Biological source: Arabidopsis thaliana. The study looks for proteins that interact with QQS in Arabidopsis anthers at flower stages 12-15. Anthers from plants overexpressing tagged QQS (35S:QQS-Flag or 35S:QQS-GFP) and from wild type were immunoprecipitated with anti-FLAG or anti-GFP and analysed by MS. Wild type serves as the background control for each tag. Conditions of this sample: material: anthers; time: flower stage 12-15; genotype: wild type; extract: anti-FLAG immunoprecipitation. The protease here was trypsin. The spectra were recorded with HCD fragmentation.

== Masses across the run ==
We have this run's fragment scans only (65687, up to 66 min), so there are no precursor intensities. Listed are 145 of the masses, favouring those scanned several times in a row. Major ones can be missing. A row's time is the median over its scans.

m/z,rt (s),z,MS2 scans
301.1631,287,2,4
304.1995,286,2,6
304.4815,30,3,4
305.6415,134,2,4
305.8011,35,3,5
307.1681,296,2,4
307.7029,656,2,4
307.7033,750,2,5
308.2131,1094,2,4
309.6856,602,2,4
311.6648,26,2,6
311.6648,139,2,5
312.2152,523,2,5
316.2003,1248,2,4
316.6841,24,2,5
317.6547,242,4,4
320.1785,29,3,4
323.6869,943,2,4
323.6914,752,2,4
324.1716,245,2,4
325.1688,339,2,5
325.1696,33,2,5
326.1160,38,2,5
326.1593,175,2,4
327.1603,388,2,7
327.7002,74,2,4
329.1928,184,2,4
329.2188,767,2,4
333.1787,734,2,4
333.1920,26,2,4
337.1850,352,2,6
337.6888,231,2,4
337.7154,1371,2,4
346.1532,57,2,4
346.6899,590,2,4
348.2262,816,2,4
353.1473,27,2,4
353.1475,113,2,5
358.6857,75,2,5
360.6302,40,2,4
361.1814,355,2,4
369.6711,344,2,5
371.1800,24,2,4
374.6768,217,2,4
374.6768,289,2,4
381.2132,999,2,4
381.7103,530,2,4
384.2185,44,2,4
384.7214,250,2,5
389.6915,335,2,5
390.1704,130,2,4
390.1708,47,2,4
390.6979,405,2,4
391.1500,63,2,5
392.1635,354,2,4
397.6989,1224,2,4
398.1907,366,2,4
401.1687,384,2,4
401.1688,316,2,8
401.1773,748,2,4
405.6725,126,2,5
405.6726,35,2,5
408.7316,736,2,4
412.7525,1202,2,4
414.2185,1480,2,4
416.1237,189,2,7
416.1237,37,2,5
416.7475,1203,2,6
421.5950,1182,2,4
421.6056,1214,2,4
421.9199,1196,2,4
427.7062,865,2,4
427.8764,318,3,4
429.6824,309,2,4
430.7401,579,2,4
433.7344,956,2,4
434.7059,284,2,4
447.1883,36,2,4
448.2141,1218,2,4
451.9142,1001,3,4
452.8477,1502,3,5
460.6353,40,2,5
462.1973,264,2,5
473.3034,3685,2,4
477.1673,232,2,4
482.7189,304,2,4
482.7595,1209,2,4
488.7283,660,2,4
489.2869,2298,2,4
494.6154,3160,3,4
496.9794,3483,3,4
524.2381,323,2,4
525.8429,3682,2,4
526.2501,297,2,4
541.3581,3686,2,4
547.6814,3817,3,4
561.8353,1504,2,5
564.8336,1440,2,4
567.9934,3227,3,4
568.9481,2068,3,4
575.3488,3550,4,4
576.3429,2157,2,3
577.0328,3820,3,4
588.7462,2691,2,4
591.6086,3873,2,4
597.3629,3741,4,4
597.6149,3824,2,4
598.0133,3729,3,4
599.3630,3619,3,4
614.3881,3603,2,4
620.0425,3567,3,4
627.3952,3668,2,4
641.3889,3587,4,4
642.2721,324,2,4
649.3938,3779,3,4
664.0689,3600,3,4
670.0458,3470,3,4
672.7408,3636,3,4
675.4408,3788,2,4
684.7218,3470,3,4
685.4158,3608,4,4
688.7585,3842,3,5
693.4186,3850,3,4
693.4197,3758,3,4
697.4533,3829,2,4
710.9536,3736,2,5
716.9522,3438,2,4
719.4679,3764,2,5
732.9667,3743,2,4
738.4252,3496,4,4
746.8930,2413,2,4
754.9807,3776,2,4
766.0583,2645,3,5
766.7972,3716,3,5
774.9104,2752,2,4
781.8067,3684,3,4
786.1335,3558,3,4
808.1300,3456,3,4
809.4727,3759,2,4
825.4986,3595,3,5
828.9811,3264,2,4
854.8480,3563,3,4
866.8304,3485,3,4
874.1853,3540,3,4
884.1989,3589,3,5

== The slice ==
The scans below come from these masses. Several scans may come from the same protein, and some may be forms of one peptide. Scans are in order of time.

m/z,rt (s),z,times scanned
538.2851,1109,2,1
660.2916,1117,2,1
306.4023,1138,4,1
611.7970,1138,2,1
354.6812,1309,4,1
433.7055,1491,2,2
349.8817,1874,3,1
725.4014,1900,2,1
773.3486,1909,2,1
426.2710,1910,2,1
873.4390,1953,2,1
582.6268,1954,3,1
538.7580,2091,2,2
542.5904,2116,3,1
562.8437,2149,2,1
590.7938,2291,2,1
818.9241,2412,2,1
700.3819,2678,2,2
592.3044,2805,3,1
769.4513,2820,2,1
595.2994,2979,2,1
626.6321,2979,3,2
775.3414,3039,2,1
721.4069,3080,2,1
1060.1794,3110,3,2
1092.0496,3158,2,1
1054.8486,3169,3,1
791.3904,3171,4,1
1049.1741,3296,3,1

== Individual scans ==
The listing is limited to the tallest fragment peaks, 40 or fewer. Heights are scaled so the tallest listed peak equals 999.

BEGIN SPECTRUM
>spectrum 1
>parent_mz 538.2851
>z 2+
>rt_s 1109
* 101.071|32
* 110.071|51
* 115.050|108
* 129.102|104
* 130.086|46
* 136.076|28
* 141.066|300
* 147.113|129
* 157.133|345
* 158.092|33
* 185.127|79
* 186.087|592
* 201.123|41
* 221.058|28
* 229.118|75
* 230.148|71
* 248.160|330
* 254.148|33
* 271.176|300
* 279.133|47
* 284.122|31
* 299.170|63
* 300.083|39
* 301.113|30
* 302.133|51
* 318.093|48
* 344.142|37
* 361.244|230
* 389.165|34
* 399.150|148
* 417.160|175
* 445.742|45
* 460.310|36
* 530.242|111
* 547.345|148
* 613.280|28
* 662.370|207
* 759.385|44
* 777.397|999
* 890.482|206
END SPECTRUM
Best match: GGAIDDSVITK
Confidence: 99%
Lower-ranked matches: none
Peaks accounted for: 115.050 b2, 129.102 y1-H2O, 130.086 y1-NH3, 147.113 y1, 157.133 internal-AI-CO, 158.092 a3, 185.127 internal-AI, 186.087 b3, 201.123 internal-ID-CO, 229.118 internal-ID, 230.148 y2-H2O, 248.160 y2, 271.176 a4, 284.122 internal-DSV-H2O, 299.170 b4, 300.083 internal-DDS-H2O, 302.133 internal-DSV, 318.093 internal-DDS, 344.142 internal-IDD, 361.244 y3, 417.160 internal-DDSV, 445.742 y8^2, 460.310 y4, 547.345 y5, 662.370 y6, 759.385 y7-H2O, 777.397 y7, 890.482 y8

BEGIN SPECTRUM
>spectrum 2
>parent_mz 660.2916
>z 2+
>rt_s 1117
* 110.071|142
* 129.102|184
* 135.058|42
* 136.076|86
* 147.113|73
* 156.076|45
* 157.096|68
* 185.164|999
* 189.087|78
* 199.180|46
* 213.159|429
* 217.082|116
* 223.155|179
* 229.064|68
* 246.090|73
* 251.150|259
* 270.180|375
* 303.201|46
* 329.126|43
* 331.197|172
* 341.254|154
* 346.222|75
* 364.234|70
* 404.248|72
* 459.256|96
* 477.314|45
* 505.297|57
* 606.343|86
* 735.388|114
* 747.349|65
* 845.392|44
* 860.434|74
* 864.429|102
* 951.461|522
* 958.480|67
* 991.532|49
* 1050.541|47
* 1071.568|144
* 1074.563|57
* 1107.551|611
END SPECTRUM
Best match: no reliable match

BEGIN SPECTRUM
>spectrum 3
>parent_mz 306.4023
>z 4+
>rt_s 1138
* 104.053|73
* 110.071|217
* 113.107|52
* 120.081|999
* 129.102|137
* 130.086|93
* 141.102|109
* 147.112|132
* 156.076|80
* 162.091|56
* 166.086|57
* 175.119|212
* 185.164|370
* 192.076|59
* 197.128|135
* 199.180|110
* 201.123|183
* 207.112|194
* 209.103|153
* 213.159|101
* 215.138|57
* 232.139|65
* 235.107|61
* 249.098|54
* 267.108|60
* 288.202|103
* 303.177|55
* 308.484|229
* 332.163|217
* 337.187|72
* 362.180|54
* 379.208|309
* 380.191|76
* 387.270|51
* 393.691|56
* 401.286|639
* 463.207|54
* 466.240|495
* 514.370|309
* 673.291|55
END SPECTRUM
Best match: DLAHIEEHMK
Confidence: 99%
Lower-ranked matches: none
Peaks accounted for: 104.053 immonium M, 110.071 immonium H, 129.102 y1-H2O, 130.086 y1-NH3, 147.112 y1, 201.123 a2, 308.484 y7^3, 332.163 y8^3, 393.691 y6^2, 673.291 y5

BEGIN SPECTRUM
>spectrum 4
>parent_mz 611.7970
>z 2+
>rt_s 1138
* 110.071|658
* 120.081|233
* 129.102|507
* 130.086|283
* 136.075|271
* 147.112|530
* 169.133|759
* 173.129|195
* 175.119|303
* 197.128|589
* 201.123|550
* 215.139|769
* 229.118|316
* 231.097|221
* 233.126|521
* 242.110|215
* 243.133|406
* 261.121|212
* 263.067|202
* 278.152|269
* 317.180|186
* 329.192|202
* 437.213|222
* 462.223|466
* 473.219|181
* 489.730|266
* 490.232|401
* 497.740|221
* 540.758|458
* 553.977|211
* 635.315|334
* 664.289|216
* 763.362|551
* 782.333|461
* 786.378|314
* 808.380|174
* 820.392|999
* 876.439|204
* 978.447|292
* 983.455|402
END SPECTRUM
Best match: DLAHIEEHMK
Confidence: 99%
Lower-ranked matches: none
Peaks accounted for: 110.071 immonium H, 129.102 y1-H2O, 130.086 y1-NH3, 147.112 y1, 201.123 a2, 229.118 b2, 278.152 y2, 437.213 b4, 462.223 y7^2, 473.219 b8^2, 497.740 y8^2, 786.378 y6, 808.380 b7

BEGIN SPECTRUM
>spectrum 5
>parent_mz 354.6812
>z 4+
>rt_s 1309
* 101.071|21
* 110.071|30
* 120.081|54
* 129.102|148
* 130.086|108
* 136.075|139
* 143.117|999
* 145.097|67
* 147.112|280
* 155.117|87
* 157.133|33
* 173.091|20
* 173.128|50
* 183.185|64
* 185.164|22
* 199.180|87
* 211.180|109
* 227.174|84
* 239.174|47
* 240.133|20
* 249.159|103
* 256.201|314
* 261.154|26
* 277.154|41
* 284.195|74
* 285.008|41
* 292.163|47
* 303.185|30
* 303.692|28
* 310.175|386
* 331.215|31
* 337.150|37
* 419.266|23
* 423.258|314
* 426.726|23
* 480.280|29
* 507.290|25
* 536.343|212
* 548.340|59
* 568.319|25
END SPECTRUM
Best match: TALYDFHVAHGGK
Confidence: 90%
Lower-ranked matches: none
Peaks accounted for: 110.071 immonium H, 120.081 immonium F, 129.102 y1-H2O, 130.086 y1-NH3, 136.075 immonium Y, 145.097 a2, 147.112 y1, 173.091 b2, 261.154 y3, 426.726 y8^2, 568.319 y6

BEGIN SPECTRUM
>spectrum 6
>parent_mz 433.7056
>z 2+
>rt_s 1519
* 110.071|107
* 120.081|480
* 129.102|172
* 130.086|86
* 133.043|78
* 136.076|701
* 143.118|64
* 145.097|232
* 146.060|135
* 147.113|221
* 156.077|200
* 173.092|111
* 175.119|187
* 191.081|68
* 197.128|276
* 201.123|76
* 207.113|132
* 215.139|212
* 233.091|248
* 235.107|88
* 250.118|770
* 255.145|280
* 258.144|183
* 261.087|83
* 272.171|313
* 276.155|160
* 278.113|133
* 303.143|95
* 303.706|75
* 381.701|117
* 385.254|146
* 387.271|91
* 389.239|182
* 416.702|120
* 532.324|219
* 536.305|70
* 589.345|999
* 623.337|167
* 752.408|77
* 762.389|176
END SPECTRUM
Best match: no reliable match

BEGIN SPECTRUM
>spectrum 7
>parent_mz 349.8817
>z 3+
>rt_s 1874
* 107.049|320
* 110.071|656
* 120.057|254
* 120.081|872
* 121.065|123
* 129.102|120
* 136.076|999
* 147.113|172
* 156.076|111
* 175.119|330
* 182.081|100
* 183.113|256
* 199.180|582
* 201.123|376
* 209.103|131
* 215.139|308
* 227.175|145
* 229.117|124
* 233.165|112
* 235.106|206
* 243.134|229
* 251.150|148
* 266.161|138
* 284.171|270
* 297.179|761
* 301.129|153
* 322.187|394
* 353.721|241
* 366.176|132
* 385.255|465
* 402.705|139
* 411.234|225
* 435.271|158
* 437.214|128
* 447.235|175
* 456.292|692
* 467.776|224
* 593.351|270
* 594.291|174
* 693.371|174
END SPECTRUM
Best match: LLDLHAPIR
Confidence: 99%
Lower-ranked matches: none
Peaks accounted for: 110.071 immonium H, 175.119 y1, 199.180 a2, 227.175 b2, 297.179 y5^2, 322.187 internal-LHA, 353.721 y6^2, 366.176 internal-DLH, 385.255 y3, 411.234 y7^2, 437.214 internal-DLHA, 456.292 y4, 467.776 y8^2, 593.351 y5

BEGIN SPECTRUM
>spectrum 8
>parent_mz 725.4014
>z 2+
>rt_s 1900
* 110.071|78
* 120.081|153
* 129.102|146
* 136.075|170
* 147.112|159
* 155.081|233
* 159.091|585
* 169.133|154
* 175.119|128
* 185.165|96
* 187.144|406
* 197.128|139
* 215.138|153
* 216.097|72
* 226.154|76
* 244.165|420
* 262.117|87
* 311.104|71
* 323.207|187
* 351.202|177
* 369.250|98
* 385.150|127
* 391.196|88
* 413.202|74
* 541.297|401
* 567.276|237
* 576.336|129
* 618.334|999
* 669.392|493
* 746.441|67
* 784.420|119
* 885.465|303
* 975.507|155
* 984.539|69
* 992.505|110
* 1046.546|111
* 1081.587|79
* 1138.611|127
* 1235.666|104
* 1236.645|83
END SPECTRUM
Best match: TLPGPVTDPSQLPK
Confidence: 99%
Lower-ranked matches: none
Peaks accounted for: 129.102 y1-H2O, 147.112 y1, 155.081 internal-PG, 187.144 a2, 197.128 b2-H2O, 215.138 b2, 216.097 internal-SQ, 226.154 y2-H2O, 244.165 y2, 351.202 b4-H2O, 413.202 internal-PVTD, 541.297 y10^2, 567.276 internal-PGPVTD, 618.334 y12^2, 669.392 y6, 784.420 y7, 885.465 y8, 984.539 y9, 1081.587 y10, 1138.611 y11, 1235.666 y12
Probably co-isolated: DTWANDAVSQTIK (2+), giving 576.336 y5, 746.441 y7, 975.507 y9, 1046.546 y10

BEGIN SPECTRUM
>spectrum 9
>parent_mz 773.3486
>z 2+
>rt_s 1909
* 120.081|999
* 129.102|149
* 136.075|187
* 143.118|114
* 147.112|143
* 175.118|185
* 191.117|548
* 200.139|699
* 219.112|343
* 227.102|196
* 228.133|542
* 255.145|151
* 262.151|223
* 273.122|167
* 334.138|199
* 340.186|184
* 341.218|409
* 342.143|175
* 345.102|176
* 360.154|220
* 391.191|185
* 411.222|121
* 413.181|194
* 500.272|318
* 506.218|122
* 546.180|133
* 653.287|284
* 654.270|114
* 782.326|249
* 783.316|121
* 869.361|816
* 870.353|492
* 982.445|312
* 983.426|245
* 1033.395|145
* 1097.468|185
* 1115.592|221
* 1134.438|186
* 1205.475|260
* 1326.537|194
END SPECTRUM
Best match: NLLATYSEDC[+57.0215]TMK
Confidence: 99%
Lower-ranked matches: none
Peaks accounted for: 129.102 y1-H2O, 136.075 immonium Y, 147.112 y1, 200.139 a2, 228.133 b2, 341.218 b3, 1033.395 y8, 1134.438 y9, 1205.475 y10

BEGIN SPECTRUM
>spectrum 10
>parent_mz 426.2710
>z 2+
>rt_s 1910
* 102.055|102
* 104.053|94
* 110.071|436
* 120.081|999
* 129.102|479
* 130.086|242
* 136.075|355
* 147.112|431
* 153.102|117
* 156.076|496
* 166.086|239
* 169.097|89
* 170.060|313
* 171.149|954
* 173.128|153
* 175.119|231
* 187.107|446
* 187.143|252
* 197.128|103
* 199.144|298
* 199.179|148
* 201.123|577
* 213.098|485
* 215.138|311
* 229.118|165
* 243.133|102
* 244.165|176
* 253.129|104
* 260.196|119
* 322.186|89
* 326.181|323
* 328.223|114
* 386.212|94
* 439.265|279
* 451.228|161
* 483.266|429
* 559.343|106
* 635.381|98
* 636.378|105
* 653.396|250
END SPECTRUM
Best match: VVTIILGH
Confidence: 99%
Lower-ranked matches: none
Peaks accounted for: 110.071 immonium H, 156.076 y1, 171.149 a2, 199.144 b2, 213.098 y2, 326.181 y3, 328.223 internal-TII, 439.265 y4, 635.381 y6-H2O, 653.396 y6

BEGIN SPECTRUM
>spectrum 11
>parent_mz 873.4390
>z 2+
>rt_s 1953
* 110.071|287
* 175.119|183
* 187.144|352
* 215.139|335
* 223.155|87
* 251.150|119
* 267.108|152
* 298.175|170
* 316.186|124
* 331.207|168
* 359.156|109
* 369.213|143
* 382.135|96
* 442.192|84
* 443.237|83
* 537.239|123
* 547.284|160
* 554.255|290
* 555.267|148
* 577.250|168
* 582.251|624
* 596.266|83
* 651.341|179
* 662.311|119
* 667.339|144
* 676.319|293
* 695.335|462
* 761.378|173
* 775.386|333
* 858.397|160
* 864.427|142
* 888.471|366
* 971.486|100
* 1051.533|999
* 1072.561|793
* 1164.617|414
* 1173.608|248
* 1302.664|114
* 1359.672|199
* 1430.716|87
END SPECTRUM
Best match: VTDEHIYLVVNAGC[+57.0215]R
Confidence: 99%
Lower-ranked matches: none
Peaks accounted for: 110.071 immonium H, 175.119 y1, 223.155 internal-HI-CO, 251.150 internal-HI, 267.108 internal-EH, 382.135 internal-DEH, 554.255 a5, 577.250 y5, 582.251 b5, 651.341 y11^2, 667.339 a6, 676.319 y6, 695.335 b6, 775.386 y7, 858.397 b7, 864.427 prec-H2O^2, 888.471 y8, 971.486 b8, 1051.533 y9, 1164.617 y10, 1430.716 y12

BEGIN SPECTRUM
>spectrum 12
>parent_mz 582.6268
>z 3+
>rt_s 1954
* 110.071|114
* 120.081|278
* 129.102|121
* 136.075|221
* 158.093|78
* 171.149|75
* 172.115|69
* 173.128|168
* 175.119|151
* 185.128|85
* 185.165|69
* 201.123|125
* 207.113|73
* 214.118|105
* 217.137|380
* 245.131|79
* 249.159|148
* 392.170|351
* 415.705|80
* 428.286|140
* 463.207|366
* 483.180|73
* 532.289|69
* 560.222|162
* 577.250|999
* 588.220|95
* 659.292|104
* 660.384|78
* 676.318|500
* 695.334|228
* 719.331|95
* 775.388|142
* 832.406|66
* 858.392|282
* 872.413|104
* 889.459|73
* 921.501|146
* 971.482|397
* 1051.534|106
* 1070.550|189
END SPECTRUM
The same neutral mass as scan 11, at another charge and at about the same time. Shared peaks include that scan's b6, b7, b8, y1, y5, y6, y7 and y9.
Best match: VTDEHIYLVVNAGC[+57.0215]R
Confidence: 99%
Lower-ranked matches: none
Peaks accounted for: 110.071 immonium H, 136.075 immonium Y, 158.093 y1-NH3, 173.128 a2, 175.119 y1, 201.123 b2, 214.118 internal-VN, 392.170 y3, 463.207 y4, 483.180 internal-TDEH, 560.222 y5-NH3, 577.250 y5, 659.292 y6-NH3, 676.318 y6, 695.334 b6, 775.388 y7, 858.392 b7, 971.482 b8, 1051.534 y9, 1070.550 b9

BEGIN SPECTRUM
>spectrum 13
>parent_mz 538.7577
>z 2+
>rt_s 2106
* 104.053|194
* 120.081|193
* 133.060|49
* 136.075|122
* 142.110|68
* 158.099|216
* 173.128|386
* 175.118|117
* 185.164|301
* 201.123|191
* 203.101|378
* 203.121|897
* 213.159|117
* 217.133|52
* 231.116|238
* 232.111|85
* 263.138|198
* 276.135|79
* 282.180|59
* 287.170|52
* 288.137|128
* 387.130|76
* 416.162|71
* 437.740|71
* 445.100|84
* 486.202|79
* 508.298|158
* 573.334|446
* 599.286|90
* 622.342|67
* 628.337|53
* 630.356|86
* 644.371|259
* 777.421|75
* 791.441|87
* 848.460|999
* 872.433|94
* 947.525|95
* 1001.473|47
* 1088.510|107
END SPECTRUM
Best match: C[+57.0215]PEVLFQPS
Confidence: 65%
Lower-ranked matches: none
Peaks accounted for: 120.081 immonium F, 203.101 y2, 387.130 b3, 486.202 b4, 599.286 b5

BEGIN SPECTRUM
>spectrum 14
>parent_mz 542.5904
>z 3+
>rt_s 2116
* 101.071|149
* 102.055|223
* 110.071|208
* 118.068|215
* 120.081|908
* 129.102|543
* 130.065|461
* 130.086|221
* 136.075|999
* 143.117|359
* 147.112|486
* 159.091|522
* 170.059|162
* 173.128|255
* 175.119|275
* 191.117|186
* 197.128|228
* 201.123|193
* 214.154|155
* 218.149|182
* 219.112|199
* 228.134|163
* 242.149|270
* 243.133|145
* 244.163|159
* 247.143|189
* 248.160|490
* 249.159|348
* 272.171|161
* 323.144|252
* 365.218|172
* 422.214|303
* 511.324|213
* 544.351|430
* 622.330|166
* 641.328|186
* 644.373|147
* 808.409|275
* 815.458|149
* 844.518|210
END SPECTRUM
Best match: GHQVVEDGYEFFAK
Confidence: 90%
Lower-ranked matches: none
Peaks accounted for: 101.071 immonium Q, 102.055 immonium E, 110.071 immonium H, 120.081 immonium F, 129.102 y1-H2O, 130.086 y1-NH3, 136.075 immonium Y, 147.112 y1, 201.123 y2-NH3, 218.149 y2, 323.144 b3, 365.218 y3, 422.214 b4, 641.328 y5

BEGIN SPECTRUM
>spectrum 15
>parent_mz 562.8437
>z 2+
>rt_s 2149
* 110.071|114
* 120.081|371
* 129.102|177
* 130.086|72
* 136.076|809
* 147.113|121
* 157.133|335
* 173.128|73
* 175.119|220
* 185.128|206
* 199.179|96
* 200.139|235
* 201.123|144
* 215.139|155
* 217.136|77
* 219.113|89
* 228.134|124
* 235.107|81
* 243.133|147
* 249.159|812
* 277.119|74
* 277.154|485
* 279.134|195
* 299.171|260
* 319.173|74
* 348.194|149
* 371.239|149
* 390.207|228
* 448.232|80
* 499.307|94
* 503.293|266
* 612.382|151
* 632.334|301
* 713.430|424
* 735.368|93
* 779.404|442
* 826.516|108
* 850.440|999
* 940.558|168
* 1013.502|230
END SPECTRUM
Best match: ALNITLQPVR
Confidence: 99%
Lower-ranked matches: none
Peaks accounted for: 157.133 a2, 175.119 y1, 185.128 b2, 299.171 b3, 371.239 y3, 612.382 y5, 713.430 y6, 826.516 y7, 940.558 y8
Probably co-isolated: IYAFEIASGR (2+), giving 277.154 b2, 319.173 y3, 348.194 b3, 390.207 y4, 503.293 y5, 632.334 y6, 779.404 y7, 850.440 y8, 1013.502 y9

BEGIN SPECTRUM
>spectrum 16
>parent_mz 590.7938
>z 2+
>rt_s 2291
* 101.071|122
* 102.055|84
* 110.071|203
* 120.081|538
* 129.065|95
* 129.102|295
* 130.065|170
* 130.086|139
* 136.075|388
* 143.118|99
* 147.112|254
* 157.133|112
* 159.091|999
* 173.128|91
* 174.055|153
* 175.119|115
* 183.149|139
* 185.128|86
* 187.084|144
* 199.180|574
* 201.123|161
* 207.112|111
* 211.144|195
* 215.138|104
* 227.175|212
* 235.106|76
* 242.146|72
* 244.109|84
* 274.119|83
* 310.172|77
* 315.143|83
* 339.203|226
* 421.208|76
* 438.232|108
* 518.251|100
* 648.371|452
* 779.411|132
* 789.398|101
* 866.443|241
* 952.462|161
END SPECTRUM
Best match: AGWSMPIQYK
Confidence: 99%
Lower-ranked matches: none
Peaks accounted for: 101.071 a2, 129.065 b2, 129.102 y1-H2O, 130.086 y1-NH3, 136.075 immonium Y, 147.112 y1, 159.091 immonium W, 183.149 internal-PI-CO, 211.144 internal-PI, 244.109 internal-GW, 274.119 internal-WS, 310.172 y2, 315.143 b3, 339.203 internal-PIQ, 421.208 y3-NH3, 438.232 y3, 518.251 y8-NH3^2, 648.371 y5, 779.411 y6, 866.443 y7

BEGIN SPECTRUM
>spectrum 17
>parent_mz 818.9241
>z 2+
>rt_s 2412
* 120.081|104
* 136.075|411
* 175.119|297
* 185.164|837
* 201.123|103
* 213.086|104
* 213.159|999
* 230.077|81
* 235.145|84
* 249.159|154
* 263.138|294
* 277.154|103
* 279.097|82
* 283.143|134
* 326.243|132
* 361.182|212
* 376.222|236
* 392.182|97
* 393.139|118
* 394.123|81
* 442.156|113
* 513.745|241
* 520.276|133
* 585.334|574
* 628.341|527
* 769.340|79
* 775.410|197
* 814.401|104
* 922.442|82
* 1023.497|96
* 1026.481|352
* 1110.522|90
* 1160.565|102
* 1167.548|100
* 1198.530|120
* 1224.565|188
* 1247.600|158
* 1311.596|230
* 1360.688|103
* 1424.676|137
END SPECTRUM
Best match: IVLSGGSTM[+15.9949]FPGIADR
Confidence: 99%
Lower-ranked matches: none
Peaks accounted for: 120.081 immonium F, 175.119 y1, 185.164 a2, 201.123 internal-LS, 213.159 b2, 326.243 b3, 361.182 y3, 628.341 y6, 775.410 y7, 922.442 y8, 1023.497 y9, 1110.522 y10, 1160.565 y12-CH4SO, 1167.548 y11, 1224.565 y12, 1247.600 y13-CH4SO, 1311.596 y13, 1360.688 y14-CH4SO, 1424.676 y14

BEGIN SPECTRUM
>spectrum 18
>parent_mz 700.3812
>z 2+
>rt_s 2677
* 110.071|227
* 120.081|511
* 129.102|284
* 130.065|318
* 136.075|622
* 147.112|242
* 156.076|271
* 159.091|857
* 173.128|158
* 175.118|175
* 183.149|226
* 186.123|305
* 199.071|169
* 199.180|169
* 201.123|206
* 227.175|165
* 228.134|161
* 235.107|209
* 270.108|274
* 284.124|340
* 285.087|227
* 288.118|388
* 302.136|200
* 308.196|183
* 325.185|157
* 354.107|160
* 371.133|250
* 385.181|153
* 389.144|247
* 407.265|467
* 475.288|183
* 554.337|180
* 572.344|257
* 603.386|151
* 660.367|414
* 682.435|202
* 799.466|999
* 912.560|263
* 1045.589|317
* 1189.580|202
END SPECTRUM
Best match: WDSVLPQVSQLK
Confidence: 90%
Lower-ranked matches: none
Peaks accounted for: 129.102 y1-H2O, 147.112 y1, 159.091 immonium W, 284.124 internal-DSV-H2O, 302.136 internal-DSV, 325.185 internal-PQV, 371.133 b3-H2O, 389.144 b3, 475.288 y4, 799.466 y7, 912.560 y8

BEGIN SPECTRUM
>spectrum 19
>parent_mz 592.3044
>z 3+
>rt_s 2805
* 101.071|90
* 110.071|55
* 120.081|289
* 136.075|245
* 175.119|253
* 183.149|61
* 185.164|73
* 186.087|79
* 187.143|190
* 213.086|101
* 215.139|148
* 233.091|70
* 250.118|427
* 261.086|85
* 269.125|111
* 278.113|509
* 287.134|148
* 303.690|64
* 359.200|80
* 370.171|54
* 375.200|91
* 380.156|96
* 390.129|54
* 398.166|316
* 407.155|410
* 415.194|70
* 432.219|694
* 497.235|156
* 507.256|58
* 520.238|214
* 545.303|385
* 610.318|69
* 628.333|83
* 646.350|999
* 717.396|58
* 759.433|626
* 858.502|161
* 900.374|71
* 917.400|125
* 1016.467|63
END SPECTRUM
Best match: NYELPDGQVITIGAER
Confidence: 99%
Lower-ranked matches: none
Peaks accounted for: 101.071 immonium Q, 136.075 immonium Y, 175.119 y1, 186.087 internal-GQ, 187.143 internal-IT-CO, 213.086 internal-PD, 215.139 internal-IT, 250.118 a2, 261.086 b2-NH3, 278.113 b2, 287.134 y2-NH3, 375.200 y3, 390.129 b3-NH3, 398.166 internal-PDGQ, 407.155 b3, 415.194 y4-NH3, 432.219 y4, 497.235 internal-PDGQV, 520.238 b4, 545.303 y5, 610.318 internal-PDGQVI, 628.333 y12^2, 646.350 y6, 759.433 y7, 858.502 y8, 900.374 b8-NH3, 917.400 b8, 1016.467 b9

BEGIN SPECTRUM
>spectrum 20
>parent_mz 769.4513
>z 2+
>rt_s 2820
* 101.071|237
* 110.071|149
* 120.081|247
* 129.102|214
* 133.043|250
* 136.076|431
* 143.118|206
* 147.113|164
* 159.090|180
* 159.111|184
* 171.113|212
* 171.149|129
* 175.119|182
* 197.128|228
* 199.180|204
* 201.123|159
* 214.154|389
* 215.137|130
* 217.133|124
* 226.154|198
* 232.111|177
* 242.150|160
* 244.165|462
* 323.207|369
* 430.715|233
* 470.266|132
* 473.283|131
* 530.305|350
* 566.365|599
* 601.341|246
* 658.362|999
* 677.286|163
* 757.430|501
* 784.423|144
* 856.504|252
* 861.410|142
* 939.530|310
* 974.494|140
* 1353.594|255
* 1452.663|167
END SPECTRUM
Best match: AVQGDVLTAVQVIPK
Confidence: 90%
Lower-ranked matches: none
Peaks accounted for: 101.071 immonium Q, 129.102 y1-H2O, 143.118 a2, 147.113 y1, 171.113 b2, 226.154 y2-H2O, 244.165 y2, 784.423 b8
Probably co-isolated: SSYTIVDHTYDAVVVGAGGAGLR (3+), giving 175.119 y1, 473.283 y5, 530.305 y6, 601.341 y7, 658.362 y8, 757.430 y9, 856.504 y10, 1353.594 b12, 1452.663 b13

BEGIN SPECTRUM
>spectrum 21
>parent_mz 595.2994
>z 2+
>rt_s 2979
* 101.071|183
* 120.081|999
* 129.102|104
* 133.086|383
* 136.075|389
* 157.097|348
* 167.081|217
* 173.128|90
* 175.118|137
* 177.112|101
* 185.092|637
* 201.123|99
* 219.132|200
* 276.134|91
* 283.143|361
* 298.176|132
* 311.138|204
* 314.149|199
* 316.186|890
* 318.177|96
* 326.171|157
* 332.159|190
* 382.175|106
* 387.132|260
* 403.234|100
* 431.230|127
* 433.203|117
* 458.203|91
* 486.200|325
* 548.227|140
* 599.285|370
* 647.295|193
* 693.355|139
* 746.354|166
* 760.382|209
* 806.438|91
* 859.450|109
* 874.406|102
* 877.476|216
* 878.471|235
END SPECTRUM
Best match: C[+57.0215]PEVLFQPSL
Confidence: 99%
Lower-ranked matches: none
Peaks accounted for: 101.071 immonium Q, 120.081 immonium F, 201.123 y2-H2O, 219.132 y2, 298.176 y3-H2O, 316.186 y3, 326.171 internal-PEV, 387.132 b3, 458.203 a4, 486.200 b4, 599.285 b5, 746.354 b6, 874.406 b7

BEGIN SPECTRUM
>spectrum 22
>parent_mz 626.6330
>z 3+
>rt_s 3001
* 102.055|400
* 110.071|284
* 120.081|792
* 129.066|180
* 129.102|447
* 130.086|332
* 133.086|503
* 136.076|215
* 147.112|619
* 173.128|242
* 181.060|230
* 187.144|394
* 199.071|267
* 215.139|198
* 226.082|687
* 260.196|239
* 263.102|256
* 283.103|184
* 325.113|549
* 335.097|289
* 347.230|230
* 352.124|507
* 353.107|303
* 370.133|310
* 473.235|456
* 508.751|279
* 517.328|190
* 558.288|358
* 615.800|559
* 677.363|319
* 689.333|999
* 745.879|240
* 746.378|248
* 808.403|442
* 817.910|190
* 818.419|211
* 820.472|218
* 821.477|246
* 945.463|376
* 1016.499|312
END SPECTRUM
Best match: ENGSLFDVAHMC[+57.0215]GLSLK
Confidence: 99%
Lower-ranked matches: none
Peaks accounted for: 102.055 a1, 110.071 immonium H, 120.081 immonium F, 129.102 y1-H2O, 130.086 y1-NH3, 147.112 y1, 226.082 b2-H2O, 260.196 y2, 263.102 internal-FD, 283.103 b3-H2O, 347.230 y3, 370.133 b4-H2O, 473.235 y8^2, 508.751 y9^2, 517.328 y5, 558.288 y10^2, 615.800 y11^2, 677.363 y6, 689.333 y12^2, 745.879 y13^2, 746.378 y13^2 M+1, 808.403 y7, 817.910 y15^2, 818.419 y15^2 M+1, 945.463 y8, 1016.499 y9

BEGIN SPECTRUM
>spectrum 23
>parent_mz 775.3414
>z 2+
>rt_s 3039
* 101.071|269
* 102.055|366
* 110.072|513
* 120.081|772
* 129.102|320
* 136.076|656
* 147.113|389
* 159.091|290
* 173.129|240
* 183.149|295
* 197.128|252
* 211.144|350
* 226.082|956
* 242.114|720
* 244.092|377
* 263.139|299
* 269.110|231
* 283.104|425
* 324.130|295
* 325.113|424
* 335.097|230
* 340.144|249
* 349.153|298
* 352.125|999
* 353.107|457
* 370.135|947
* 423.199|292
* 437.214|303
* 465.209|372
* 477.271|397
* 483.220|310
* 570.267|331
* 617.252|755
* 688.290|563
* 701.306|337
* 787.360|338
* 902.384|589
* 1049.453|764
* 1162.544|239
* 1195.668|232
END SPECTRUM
Relative to scan 22, this peptide measures about 328.21 Da lighter. Shifted by that mass: that scan's y6 to 349.153 (y3 here), y8 to 617.252 (y5 here), y9 to 688.290 (y6 here).
Best match: ENGSLFDVAHMC[+57.0215]GL
Confidence: 99%
Lower-ranked matches: none
Peaks accounted for: 102.055 a1, 110.072 immonium H, 120.081 immonium F, 226.082 b2-H2O, 244.092 b2, 283.104 b3-H2O, 340.144 internal-AHM, 349.153 y3, 370.135 b4-H2O, 423.199 internal-DVAH, 483.220 b5-H2O, 617.252 y5, 688.290 y6, 787.360 y7, 902.384 y8, 1049.453 y9, 1162.544 y10

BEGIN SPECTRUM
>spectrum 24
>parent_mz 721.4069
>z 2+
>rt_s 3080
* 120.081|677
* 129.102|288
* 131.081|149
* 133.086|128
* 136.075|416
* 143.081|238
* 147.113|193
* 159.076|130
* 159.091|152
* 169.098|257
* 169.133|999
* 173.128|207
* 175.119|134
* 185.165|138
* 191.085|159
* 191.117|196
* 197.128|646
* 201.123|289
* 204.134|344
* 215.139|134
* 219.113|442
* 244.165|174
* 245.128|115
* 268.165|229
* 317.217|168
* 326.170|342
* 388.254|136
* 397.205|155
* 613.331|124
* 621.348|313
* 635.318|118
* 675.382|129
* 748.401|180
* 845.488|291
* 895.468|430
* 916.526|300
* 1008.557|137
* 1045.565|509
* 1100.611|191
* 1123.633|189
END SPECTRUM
Best match: ISPVEAGLTWAIGK
Confidence: 99%
Lower-ranked matches: none
Peaks accounted for: 129.102 y1-H2O, 147.113 y1, 159.091 immonium W, 173.128 a2, 201.123 b2, 204.134 y2, 317.217 y3, 326.170 internal-PVE, 388.254 y4, 397.205 internal-PVEA, 621.348 y12^2, 675.382 y6, 845.488 y8, 916.526 y9, 1045.565 y10

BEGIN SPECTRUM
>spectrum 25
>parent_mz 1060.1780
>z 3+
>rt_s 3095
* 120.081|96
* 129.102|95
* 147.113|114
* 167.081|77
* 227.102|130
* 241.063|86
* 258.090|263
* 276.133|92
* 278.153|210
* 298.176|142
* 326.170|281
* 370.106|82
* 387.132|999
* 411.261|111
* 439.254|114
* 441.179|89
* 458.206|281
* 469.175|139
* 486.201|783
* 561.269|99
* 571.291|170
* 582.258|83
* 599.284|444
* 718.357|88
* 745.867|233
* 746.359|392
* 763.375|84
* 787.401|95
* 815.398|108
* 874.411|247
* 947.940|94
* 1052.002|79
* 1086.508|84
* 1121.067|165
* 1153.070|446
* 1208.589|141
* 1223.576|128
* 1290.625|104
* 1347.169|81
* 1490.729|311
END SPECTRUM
Against scan 21, the neutral mass is about 1988.93 Da heavier. Recurring here: scan 21's b3, b4, b5, b6 and b7.
Best match: C[+57.0215]PEVLFQPSLIGM[+15.9949]EAPGIHETTYNSIMK
Confidence: 90%
Lower-ranked matches: none
Peaks accounted for: 120.081 immonium F, 129.102 y1-H2O, 147.113 y1, 227.102 internal-PE, 258.090 b2, 276.133 internal-FQ, 278.153 y2, 298.176 internal-PSL, 326.170 internal-PEV, 387.132 b3, 411.261 internal-PSLI, 439.254 internal-PEVL, 458.206 a4, 486.201 b4, 571.291 a5, 599.284 b5, 718.357 a6, 745.867 y13^2, 746.359 b6, 874.411 b7, 947.940 y17^2, 1086.508 y9, 1121.067 y21-CH4SO^2, 1153.070 y21^2, 1223.576 y10, 1290.625 y23^2, 1347.169 y24^2, 1490.729 y13

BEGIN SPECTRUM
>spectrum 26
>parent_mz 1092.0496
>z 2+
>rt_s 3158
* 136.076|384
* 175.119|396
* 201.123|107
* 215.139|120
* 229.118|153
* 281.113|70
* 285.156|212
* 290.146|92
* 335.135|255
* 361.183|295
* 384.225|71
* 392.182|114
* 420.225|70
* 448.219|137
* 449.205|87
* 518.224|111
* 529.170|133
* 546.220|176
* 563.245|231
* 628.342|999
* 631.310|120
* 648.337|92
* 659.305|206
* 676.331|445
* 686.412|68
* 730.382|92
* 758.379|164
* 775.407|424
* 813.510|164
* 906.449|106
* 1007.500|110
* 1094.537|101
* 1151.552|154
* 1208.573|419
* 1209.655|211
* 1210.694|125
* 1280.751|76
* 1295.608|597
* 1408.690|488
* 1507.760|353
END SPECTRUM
Compared with scan 17, the neutral mass is about 546.25 Da heavier. Shared peaks include scan 17's y1, y3 and y6.
Best match: DLYGNIVLSGGSTMFPGIADR
Confidence: 99%
Lower-ranked matches: none
Peaks accounted for: 136.076 immonium Y, 175.119 y1, 201.123 a2, 229.118 b2, 285.156 internal-GNI, 290.146 y2, 335.135 internal-YGN, 361.183 y3, 384.225 internal-GNIV, 392.182 b3, 448.219 internal-LYGN, 449.205 b4, 546.220 b5-NH3, 563.245 b5, 628.342 y6, 648.337 a6, 659.305 b6-NH3, 676.331 b6, 758.379 b7-NH3, 906.449 y8, 1007.500 y9, 1094.537 y10, 1151.552 y11, 1208.573 y12, 1295.608 y13, 1408.690 b14, 1507.760 y15

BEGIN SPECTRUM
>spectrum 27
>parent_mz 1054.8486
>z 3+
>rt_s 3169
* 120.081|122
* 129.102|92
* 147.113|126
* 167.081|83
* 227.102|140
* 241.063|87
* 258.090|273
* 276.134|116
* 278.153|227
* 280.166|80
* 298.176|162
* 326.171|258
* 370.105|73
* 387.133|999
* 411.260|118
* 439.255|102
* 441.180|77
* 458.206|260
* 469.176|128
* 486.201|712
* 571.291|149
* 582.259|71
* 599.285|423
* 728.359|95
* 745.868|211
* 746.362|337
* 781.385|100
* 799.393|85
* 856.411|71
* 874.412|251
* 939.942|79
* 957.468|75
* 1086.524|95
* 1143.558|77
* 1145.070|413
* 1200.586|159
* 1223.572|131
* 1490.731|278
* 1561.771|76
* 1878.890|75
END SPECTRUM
Compared with scan 25, this peptide measures about 15.99 Da lighter. The peaks in common include that scan's b4, b5, b7, y1, y2, y10, y13 and y13^2. Moved by the same mass, divided by the ion's charge: scan 25's y17^2 to 939.942, y21^2 to 1145.070.
Best match: C[+57.0215]PEVLFQPSLIGMEAPGIHETTYNSIMK
Confidence: 99%
Lower-ranked matches: none
Peaks accounted for: 120.081 immonium F, 129.102 y1-H2O, 147.113 y1, 227.102 internal-PE, 258.090 b2, 276.134 internal-FQ, 278.153 y2, 280.166 internal-PSL-H2O, 298.176 internal-PSL, 326.171 internal-PEV, 387.133 b3, 411.260 internal-PSLI, 439.255 internal-PEVL, 458.206 a4, 486.201 b4, 571.291 a5, 599.285 b5, 745.868 y13^2, 781.385 y14^2, 874.412 b7, 939.942 y17^2, 957.468 y8, 1145.070 y21^2, 1200.586 y22-NH3^2, 1223.572 y10, 1490.731 y13, 1561.771 y14

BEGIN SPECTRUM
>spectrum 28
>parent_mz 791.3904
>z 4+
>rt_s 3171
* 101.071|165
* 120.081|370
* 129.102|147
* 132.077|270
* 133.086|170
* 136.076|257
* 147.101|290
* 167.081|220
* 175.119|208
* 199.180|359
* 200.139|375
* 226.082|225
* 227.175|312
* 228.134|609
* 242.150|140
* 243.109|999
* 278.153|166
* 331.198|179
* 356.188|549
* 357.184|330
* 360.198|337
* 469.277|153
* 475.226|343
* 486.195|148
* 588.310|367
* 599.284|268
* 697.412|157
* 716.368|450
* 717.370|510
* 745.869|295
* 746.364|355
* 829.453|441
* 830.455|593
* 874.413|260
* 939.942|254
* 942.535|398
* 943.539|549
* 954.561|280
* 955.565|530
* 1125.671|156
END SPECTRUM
The same neutral mass as scan 27, at another charge and at about the same time. The peaks in common include that scan's b4, b5, b7, y2, y13^2 and y17^2.
Best match: C[+57.0215]PEVLFQPSLIGMEAPGIHETTYNSIMK
Confidence: 90%
Lower-ranked matches: none
Peaks accounted for: 101.071 immonium Q, 120.081 immonium F, 129.102 y1-H2O, 136.076 immonium Y, 278.153 y2, 486.195 b4, 599.284 b5, 745.869 y13^2, 746.364 b6, 874.413 b7, 939.942 y17^2

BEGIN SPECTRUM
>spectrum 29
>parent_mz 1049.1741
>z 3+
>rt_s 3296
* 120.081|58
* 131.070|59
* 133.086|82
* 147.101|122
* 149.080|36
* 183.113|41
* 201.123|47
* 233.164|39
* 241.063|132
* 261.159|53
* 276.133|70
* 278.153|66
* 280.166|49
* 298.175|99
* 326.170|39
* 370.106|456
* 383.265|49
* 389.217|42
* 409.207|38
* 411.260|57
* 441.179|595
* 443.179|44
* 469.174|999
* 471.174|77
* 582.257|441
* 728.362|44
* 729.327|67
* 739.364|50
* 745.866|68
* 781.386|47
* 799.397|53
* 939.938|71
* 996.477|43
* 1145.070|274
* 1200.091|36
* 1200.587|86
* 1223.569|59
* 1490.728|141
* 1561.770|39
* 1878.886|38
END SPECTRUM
Best match: C[+39.9949]PEVLFQPSLIGMEAPGIHETTYNSIMK
Confidence: 40%
Lower-ranked matches: none
Peaks accounted for: 120.081 immonium F, 183.113 internal-SL-H2O, 201.123 internal-SL, 233.164 internal-LF-CO, 241.063 b2, 261.159 internal-LF, 276.133 internal-FQ, 278.153 y2, 280.166 internal-PSL-H2O, 298.175 internal-PSL, 326.170 internal-PEV, 370.106 b3, 389.217 internal-LFQ, 411.260 internal-PSLI, 441.179 a4, 469.174 b4, 582.257 b5, 729.327 b6, 745.866 y13^2, 781.386 y14^2, 939.938 y17^2, 996.477 y18^2, 1145.070 y21^2, 1200.091 y22-H2O^2, 1200.587 y22-NH3^2, 1223.569 y10, 1490.728 y13, 1561.770 y14

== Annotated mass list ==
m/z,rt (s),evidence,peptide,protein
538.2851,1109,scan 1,GGAIDDSVITK,GDCST
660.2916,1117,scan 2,unknown,-
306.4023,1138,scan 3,DLAHIEEHMK,GDCST
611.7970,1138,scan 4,DLAHIEEHMK,GDCST
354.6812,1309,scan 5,TALYDFHVAHGGK,GDCST
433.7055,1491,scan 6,unknown,-
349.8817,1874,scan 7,LLDLHAPIR,TOPP8
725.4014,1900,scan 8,TLPGPVTDPSQLPK,GLN1-1 (or a close relative)
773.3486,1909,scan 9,NLLATYSEDC[+57.0215]TMK,SMU1
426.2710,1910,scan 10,VVTIILGH,Alpha/beta-Hydrolases superfamily protein (F4JBL2)
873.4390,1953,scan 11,VTDEHIYLVVNAGC[+57.0215]R,GDCST
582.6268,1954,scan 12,VTDEHIYLVVNAGC[+57.0215]R,GDCST
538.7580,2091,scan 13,C[+57.0215]PEVLFQPS (uncertain),"ACT7 (or a close relative), if the peptide is right"
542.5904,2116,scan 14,GHQVVEDGYEFFAK,TOPP8 (or a close relative)
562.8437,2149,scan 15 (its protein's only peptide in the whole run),ALNITLQPVR,At1g28350 (rests on one peptide)
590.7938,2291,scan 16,AGWSMPIQYK,GDCST
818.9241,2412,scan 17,IVLSGGSTM[+15.9949]FPGIADR,ACT7
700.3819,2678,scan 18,WDSVLPQVSQLK,SMU1
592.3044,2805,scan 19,NYELPDGQVITIGAER,ACT7 (or a close relative)
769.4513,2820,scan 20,AVQGDVLTAVQVIPK,AIR9
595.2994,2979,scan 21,C[+57.0215]PEVLFQPSL,ACT7 (or a close relative)
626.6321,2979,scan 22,ENGSLFDVAHMC[+57.0215]GLSLK,GDCST
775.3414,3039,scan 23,ENGSLFDVAHMC[+57.0215]GL,GDCST
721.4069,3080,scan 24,ISPVEAGLTWAIGK,GDCST
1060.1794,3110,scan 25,C[+57.0215]PEVLFQPSLIGM[+15.9949]EAPGIHETTYNSIMK,ACT7
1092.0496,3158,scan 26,DLYGNIVLSGGSTMFPGIADR,ACT7
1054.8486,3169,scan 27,C[+57.0215]PEVLFQPSLIGMEAPGIHETTYNSIMK,ACT7
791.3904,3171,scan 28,C[+57.0215]PEVLFQPSLIGMEAPGIHETTYNSIMK,ACT7
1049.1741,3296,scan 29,C[+39.9949]PEVLFQPSLIGMEAPGIHETTYNSIMK (only a guess),"ACT7, if the peptide is right"

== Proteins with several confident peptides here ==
- Scans 1, 3, 4, 5, 11, 12, 16, 22, 23 and 24: 8 peptides of Aminomethyltransferase, mitochondrial (GDCST, O65396). These scans cover residues 39-51, 56-65, 77-93, 127-152, 155-164 and 286-299 of its 408 residues.
- Scans 7 and 14: 2 peptides of Serine/threonine-protein phosphatase PP1 isozyme 8 (TOPP8, O82734). These scans cover residues 54-62 and 249-262 of its 324 residues. 1 of the peptides could also come from a close relative.
- Scans 9 and 18: 2 peptides of Suppressor of mec-8 and unc-52 protein homolog 1 (SMU1, Q8W117). These scans cover residues 56-67 and 495-507 of its 511 residues.
- Scans 17, 19, 21, 25, 26, 27 and 28: 5 peptides of Actin-7 (ACT7, P53492). These scans cover residues 241-256, 259-286 and 294-314 of its 377 residues. 2 of the peptides could also come from a close relative. Scans 13 and 29 may belong here too.